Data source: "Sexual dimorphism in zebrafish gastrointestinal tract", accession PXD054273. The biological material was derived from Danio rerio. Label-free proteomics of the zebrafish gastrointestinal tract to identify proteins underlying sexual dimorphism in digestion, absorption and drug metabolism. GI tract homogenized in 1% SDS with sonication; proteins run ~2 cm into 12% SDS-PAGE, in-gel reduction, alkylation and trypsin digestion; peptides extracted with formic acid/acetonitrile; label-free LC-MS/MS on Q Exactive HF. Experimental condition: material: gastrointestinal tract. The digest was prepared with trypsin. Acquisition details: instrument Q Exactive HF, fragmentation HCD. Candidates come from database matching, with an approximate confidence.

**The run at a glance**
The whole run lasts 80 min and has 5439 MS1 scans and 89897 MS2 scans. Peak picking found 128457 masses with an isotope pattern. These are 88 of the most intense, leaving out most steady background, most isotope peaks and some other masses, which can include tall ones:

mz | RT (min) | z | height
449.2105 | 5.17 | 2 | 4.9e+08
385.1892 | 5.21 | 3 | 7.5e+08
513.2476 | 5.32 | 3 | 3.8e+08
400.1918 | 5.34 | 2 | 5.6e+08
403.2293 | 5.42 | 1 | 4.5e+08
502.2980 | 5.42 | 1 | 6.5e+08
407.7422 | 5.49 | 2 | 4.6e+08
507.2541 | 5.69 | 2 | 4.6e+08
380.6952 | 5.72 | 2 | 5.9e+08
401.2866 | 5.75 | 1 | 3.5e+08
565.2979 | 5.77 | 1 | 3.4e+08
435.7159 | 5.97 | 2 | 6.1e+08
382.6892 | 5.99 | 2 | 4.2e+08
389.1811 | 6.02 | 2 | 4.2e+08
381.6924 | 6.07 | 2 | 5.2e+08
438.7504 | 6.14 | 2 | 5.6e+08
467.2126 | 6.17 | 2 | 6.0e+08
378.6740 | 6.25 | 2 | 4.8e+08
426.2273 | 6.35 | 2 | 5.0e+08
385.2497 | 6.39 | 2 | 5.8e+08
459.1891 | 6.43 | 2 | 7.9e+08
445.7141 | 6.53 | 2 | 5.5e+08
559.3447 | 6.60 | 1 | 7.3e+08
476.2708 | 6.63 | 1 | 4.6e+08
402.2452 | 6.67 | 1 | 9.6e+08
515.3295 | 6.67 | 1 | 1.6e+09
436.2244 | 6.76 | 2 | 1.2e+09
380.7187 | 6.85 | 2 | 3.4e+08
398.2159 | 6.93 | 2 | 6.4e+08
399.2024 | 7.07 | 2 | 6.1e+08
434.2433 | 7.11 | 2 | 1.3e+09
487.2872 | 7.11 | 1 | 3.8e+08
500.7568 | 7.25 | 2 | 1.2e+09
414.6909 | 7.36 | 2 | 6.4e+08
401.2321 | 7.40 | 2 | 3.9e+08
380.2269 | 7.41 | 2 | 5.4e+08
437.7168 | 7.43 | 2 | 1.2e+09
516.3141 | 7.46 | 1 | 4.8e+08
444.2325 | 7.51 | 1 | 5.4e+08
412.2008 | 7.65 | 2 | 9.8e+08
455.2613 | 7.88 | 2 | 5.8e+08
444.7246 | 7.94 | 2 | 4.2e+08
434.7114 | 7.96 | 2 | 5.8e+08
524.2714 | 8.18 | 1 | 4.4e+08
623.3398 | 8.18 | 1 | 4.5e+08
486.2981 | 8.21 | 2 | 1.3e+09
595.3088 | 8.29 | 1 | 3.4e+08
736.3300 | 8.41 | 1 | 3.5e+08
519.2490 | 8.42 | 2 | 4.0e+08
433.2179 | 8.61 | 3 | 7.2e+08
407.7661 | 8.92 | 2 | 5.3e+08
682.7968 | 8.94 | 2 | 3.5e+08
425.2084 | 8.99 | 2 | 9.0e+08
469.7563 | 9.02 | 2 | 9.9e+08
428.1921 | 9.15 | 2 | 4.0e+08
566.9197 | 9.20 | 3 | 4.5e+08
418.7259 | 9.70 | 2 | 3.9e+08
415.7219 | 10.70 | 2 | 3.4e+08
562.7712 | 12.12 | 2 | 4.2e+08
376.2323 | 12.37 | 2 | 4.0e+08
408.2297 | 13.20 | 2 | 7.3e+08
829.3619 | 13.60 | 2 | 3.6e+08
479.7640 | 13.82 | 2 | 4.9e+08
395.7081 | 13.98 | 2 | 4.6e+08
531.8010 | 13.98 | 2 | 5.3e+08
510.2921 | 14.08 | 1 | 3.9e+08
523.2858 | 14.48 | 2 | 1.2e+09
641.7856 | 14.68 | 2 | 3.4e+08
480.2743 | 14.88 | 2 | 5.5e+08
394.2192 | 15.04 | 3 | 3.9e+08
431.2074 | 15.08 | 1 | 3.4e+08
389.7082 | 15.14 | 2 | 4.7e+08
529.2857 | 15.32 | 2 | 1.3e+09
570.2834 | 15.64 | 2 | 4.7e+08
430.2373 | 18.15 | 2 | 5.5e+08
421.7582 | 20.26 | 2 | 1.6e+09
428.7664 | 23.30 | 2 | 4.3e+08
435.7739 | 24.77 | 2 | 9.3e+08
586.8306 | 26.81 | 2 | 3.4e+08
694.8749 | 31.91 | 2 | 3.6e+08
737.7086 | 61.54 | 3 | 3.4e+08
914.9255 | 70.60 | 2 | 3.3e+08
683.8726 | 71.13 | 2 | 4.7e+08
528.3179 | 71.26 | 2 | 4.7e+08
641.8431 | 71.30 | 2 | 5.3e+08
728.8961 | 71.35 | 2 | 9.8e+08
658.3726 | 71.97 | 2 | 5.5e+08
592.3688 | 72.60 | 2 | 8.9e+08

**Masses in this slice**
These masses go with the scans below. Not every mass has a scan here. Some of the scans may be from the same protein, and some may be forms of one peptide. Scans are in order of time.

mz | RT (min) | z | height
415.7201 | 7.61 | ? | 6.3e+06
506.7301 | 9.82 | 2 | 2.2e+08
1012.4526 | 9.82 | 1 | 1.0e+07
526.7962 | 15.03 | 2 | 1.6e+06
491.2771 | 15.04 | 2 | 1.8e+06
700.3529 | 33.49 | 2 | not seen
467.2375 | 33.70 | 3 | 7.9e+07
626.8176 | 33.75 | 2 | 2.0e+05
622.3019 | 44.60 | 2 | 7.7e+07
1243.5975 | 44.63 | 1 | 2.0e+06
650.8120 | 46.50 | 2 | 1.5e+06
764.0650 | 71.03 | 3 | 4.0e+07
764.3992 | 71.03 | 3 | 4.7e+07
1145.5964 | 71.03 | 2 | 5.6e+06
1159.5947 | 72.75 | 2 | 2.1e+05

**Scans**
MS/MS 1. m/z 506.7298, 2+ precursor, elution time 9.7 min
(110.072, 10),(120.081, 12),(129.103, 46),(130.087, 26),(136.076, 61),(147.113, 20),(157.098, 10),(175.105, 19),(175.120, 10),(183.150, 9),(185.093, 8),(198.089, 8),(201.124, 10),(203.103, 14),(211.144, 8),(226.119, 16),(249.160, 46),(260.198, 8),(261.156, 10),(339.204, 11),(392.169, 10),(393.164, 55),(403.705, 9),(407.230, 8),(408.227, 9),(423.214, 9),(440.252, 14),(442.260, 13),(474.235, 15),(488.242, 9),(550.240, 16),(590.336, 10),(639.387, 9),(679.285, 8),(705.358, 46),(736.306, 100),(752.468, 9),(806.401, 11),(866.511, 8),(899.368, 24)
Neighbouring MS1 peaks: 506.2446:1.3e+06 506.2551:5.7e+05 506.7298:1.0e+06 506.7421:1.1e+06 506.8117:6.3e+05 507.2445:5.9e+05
Ion assignments: {"175.120": "y1+", "550.240": "y4+", "679.285": "y5+", "736.306": "y6+", "899.368": "y7+", "249.160": "a2+", "136.076": "Imm-Y"}
Rank 1: LYGEQSC(+57.02)R
Probability: 0.99
From: Serpin B6 (serpinb1l3, Q7T309)

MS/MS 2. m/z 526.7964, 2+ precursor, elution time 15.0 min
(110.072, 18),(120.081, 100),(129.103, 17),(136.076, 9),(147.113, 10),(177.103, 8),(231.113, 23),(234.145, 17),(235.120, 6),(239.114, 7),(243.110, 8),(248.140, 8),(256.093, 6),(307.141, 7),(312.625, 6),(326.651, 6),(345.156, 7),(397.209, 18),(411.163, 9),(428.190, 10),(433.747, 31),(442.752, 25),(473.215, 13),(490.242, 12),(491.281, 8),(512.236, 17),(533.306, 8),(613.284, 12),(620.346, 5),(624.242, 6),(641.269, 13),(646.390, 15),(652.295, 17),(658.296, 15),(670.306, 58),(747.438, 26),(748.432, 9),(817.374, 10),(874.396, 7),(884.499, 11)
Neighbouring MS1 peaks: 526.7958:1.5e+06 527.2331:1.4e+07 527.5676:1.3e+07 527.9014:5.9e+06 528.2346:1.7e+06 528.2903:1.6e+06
Ion assignments: {"533.306": "y5+", "646.390": "y6+", "747.438": "y7+", "884.499": "y8+", "442.752": "y8++", "491.281": "y9++", "433.747": "y8-H2O++", "110.072": "Imm-H"}
Rank 1: APHTLSLASR
Probability: 0.99
From: Serpin B6 (serpinb1l3, Q7T309)

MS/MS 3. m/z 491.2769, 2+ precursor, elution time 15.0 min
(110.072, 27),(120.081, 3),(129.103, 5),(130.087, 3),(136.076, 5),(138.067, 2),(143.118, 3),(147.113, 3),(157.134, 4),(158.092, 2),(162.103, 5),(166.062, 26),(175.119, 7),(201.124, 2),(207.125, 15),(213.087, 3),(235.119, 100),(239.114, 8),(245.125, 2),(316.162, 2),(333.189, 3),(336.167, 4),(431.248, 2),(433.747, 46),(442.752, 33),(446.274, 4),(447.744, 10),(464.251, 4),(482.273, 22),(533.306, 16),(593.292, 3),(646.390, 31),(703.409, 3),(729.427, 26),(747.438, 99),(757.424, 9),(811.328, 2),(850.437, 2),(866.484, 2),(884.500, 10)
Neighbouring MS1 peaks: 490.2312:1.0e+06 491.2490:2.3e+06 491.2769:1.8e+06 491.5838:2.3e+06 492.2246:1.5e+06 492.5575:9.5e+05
Against scan 2, the neutral mass is about 71.04 Da lighter. The two peak together, so the shorter may have broken off the longer in the ion source. Shared peaks include scan 2's y5+, y6+, y7+, y8+ and y8++.
Ion assignments: {"175.119": "y1+", "333.189": "y3+", "446.274": "y4+", "533.306": "y5+", "646.390": "y6+", "747.438": "y7+", "884.500": "y8+", "442.752": "y8++", "235.119": "b2+", "336.167": "b3+", "158.092": "y1-NH3+", "245.125": "y2-NH3+", "316.162": "y3-NH3+", "729.427": "y7-H2O+", "866.484": "y8-H2O+", "433.747": "y8-H2O++", "207.125": "a2+", "482.273": "precursor-H2O++", "201.124": "internal-LS", "239.114": "internal-HT", "110.072": "Imm-H"}
Rank 1: PHTLSLASR
Probability: 0.99
From: Serpin B6 (serpinb1l3, Q7T309)

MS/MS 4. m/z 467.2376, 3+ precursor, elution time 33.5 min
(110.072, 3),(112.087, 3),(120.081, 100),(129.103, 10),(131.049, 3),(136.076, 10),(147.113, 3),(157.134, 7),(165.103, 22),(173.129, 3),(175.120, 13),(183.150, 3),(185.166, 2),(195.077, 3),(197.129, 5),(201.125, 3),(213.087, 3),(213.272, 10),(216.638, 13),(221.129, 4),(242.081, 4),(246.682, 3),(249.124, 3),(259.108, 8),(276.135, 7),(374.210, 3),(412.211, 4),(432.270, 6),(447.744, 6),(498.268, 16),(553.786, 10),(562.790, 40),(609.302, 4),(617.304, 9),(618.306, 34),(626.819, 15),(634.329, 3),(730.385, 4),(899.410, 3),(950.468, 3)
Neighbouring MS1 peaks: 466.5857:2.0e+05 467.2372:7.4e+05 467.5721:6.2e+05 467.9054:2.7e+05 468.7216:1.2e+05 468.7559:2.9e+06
Ion assignments: {"175.120": "y1+", "432.270": "y3+", "216.638": "y3++", "634.329": "y5+", "374.210": "y6++", "447.744": "y7++", "498.268": "y8++", "562.790": "y9++", "626.819": "y10++", "276.135": "b2+", "617.304": "y5-NH3+", "730.385": "y6-NH3+", "553.786": "y9-H2O++", "618.306": "y10-NH3++", "259.108": "b2-NH3+", "173.129": "internal-LS-CO", "201.125": "internal-LS", "221.129": "internal-TF-CO", "249.124": "internal-TF", "112.087": "Imm-R-NH3", "120.081": "Imm-F"}
Rank 1: FQETFLSDTRR
Probability: 0.99
From: Serpin B6 (serpinb1l3, Q7T309)

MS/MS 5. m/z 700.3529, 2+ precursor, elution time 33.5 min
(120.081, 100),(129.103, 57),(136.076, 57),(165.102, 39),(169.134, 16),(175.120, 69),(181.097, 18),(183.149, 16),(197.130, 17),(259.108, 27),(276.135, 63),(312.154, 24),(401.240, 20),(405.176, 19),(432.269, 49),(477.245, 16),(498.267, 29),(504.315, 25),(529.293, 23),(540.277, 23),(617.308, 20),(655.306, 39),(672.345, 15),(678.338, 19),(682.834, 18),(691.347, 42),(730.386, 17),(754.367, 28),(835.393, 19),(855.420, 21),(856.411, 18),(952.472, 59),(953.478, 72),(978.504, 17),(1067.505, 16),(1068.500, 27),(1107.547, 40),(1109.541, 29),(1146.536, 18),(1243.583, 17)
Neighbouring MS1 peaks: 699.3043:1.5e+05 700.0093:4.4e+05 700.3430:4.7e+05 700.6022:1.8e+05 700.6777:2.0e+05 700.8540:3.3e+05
Same neutral mass as scan 4, in a different charge state and at about the same time. Shared peaks include scan 4's b2+, y1+, y3+ and y8++.
Ion assignments: {"175.120": "y1+", "432.269": "y3+", "498.267": "y8++", "276.135": "b2+", "405.176": "b3+", "617.308": "y5-NH3+", "730.386": "y6-NH3+", "978.504": "y8-NH3+", "1107.547": "y9-NH3+", "259.108": "b2-NH3+", "835.393": "b7-H2O+", "691.347": "precursor-H2O++", "120.081": "Imm-F"}
Rank 1: FQETFLSDTRR
Probability: 0.90
From: Serpin B6 (serpinb1l3, Q7T309)
Likely co-fragmented peptide: GSKPSGTYGPVDPTVDTTYR [z=3] - y4+ 540.277, y5+ 655.306, y7+ 855.420, y8+ 952.472, y9+ 1067.505

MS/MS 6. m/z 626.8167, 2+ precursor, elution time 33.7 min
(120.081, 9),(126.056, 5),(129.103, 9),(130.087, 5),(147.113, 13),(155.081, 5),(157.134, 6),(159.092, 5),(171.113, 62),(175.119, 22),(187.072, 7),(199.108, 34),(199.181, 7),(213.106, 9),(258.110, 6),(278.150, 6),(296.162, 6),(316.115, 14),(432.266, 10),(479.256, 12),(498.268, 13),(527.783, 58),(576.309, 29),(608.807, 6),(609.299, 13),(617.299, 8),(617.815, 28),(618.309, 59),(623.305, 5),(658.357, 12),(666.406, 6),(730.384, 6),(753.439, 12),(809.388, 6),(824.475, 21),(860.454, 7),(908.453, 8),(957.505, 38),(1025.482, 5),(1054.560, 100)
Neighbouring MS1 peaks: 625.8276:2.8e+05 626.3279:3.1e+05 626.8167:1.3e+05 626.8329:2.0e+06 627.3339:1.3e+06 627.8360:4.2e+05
Ion assignments: {"175.119": "y1+", "432.266": "y3+", "498.268": "y8++", "258.110": "b2+", "617.299": "y5-NH3+", "730.384": "y6-NH3+", "617.815": "precursor-H2O++", "618.309": "precursor-NH3++", "120.081": "Imm-F"}
Rank 1: QETFLSDTRR
Probability: 0.25
From: Serpin B6 (serpinb1l3, Q7T309), if the peptide is right

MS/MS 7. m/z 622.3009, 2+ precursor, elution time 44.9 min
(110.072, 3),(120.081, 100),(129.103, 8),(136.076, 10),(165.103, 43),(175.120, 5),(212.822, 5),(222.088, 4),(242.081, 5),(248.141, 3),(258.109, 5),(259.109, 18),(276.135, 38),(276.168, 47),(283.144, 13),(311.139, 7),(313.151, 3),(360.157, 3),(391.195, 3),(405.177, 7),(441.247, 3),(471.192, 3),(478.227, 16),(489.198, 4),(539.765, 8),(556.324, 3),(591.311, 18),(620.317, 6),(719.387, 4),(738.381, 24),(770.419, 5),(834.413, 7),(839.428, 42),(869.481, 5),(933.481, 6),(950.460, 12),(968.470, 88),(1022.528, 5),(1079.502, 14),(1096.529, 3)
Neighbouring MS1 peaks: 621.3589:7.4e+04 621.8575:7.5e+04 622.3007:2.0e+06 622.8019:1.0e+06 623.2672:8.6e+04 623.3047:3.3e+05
Against scan 4, the neutral mass is about 156.10 Da lighter. Shared peaks include that scan's b2+ and y1+. Shifted by that mass: scan 4's y3+ to 276.168 (y2+ here), y5+ to 478.227 (y4+ here).
Ion assignments: {"175.120": "y1+", "276.168": "y2+", "391.195": "y3+", "478.227": "y4+", "591.311": "y5+", "738.381": "y6+", "839.428": "y7+", "968.470": "y8+", "1096.529": "y9+", "276.135": "b2+", "405.177": "b3+", "950.460": "y8-H2O+", "1079.502": "y9-NH3+", "539.765": "y9-H2O++", "259.109": "b2-NH3+", "489.198": "b4-NH3+", "248.141": "a2+", "258.109": "internal-QE", "120.081": "Imm-F"}
Rank 1: FQETFLSDTR
Probability: 0.99
From: Serpin B6 (serpinb1l3, Q7T309)

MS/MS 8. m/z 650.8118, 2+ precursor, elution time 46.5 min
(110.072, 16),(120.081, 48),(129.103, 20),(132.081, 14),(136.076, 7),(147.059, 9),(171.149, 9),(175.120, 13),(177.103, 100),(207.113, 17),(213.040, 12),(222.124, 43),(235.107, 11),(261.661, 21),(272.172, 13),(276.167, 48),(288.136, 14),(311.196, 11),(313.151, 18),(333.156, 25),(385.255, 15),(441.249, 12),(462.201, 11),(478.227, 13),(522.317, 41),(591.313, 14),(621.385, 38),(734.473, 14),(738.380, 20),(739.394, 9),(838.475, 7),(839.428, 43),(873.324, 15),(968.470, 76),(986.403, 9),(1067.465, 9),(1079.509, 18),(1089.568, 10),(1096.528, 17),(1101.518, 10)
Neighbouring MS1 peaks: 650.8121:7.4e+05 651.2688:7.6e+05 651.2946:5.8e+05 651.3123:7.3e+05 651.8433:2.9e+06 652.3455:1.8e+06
Compared with scan 7, the neutral mass is about 57.02 Da heavier. Shared peaks include that scan's y1+, y2+, y4+, y5+, y6+, y7+, y8+ and y9+. Shifted by that mass: that scan's b2+ to 333.156, b3+ to 462.201.
Ion assignments: {"175.120": "y1+", "276.167": "y2+", "478.227": "y4+", "591.313": "y5+", "738.380": "y6+", "839.428": "y7+", "968.470": "y8+", "1096.528": "y9+", "333.156": "b2+", "462.201": "b3+", "1079.509": "y9-NH3+", "177.103": "a1+", "120.081": "Imm-F"}
Rank 1: (+57.02)-FQETFLSDTR
Probability: 0.90
From: Serpin B6 (serpinb1l3, Q7T309)

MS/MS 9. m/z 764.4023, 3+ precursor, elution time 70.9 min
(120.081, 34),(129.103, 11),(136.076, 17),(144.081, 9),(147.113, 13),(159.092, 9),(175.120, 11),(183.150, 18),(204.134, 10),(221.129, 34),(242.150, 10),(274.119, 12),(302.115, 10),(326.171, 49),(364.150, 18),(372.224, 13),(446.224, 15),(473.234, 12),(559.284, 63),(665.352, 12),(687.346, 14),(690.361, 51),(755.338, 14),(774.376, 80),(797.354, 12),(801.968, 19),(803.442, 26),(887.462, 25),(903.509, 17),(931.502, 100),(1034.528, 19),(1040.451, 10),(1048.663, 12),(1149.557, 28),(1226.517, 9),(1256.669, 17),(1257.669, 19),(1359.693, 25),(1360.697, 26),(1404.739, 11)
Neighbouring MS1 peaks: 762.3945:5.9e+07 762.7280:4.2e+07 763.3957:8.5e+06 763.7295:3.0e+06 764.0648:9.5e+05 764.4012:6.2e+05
Ion assignments: {"175.120": "y1+", "559.284": "y5+", "687.346": "y6+", "774.376": "y7+", "887.462": "y8+", "1034.528": "y9+", "1149.557": "y10+", "1359.693": "y12+", "690.361": "b6+", "803.442": "b7+", "931.502": "b8+", "1256.669": "b11+", "903.509": "a8+", "242.150": "internal-LQ", "326.171": "internal-PLD", "120.081": "Imm-F", "136.076": "Imm-Y", "1257.669": "b11+ 13C", "1360.697": "y12+ 13C"}
Rank 1: RLYGAELQPLDFISQPEASR as its M+1 isotope
Probability: 0.99
From: Serpin B6 (serpinb1l3, Q7T309)

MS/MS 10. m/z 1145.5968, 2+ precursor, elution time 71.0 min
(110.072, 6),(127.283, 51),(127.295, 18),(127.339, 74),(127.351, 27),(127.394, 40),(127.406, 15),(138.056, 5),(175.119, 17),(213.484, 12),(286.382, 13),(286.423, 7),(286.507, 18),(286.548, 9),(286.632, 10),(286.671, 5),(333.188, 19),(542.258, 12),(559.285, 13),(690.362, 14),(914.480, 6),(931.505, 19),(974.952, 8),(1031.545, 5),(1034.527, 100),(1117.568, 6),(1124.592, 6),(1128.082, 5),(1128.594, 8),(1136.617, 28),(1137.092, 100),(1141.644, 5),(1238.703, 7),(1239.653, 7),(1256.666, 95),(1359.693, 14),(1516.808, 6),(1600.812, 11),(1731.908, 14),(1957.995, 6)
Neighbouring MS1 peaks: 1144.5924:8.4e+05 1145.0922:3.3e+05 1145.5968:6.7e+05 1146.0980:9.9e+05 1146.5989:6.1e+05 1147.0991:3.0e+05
Ion assignments: {"175.119": "y1+", "333.188": "y3+", "559.285": "y5+", "1034.527": "y9+", "1359.693": "y12+", "1600.812": "y14+", "690.362": "b6+", "931.505": "b8+", "1141.644": "b10+", "1256.666": "b11+", "1516.808": "b13+", "1731.908": "b15+", "1957.995": "b17+", "542.258": "y5-NH3+", "914.480": "b8-NH3+", "1239.653": "b11-NH3+", "1137.092": "precursor-NH3++"}
Rank 1: RLYGAELQPLDFISQPEASR
Probability: 0.90
From: Serpin B6 (serpinb1l3, Q7T309)

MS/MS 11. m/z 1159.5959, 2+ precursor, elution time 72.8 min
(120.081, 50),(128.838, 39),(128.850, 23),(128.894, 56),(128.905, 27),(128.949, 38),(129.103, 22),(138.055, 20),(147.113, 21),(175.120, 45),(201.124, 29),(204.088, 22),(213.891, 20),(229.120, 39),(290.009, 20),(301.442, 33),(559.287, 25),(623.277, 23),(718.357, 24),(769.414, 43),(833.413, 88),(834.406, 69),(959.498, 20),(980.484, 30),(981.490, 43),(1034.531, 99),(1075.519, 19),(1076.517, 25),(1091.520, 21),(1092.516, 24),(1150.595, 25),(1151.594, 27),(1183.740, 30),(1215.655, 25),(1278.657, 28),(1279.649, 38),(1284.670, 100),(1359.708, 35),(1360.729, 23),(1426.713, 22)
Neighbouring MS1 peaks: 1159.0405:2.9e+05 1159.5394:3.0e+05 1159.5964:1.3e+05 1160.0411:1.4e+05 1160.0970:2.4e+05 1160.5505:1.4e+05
Ion assignments: none
Rank 1: unidentified

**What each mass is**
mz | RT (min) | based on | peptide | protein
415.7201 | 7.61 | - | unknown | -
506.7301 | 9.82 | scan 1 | LYGEQSC(+57.02)R | serpinb1l3
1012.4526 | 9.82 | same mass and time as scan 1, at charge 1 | LYGEQSC(+57.02)R | serpinb1l3
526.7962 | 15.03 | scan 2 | APHTLSLASR | serpinb1l3
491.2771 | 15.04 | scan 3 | PHTLSLASR | serpinb1l3
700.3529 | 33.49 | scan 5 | FQETFLSDTRR | serpinb1l3
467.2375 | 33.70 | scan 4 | FQETFLSDTRR | serpinb1l3
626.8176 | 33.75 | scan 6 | QETFLSDTRR (only a guess) | serpinb1l3, if the peptide is right
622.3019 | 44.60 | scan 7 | FQETFLSDTR | serpinb1l3
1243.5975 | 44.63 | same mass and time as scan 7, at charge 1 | FQETFLSDTR | serpinb1l3
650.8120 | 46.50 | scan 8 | (+57.02)-FQETFLSDTR | serpinb1l3
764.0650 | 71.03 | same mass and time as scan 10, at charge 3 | RLYGAELQPLDFISQPEASR | serpinb1l3
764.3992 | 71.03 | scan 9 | RLYGAELQPLDFISQPEASR as its M+1 isotope | serpinb1l3
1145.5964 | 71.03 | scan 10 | RLYGAELQPLDFISQPEASR | serpinb1l3
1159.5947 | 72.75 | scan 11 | unknown | -

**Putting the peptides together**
- Scans 1, 2, 3, 4, 5, 7, 8, 9 and 10: 6 peptides of Serpin B6 (serpinb1l3, Q7T309). These scans cover residues 83-130 of its 380 residues. Scan 6 may belong here too.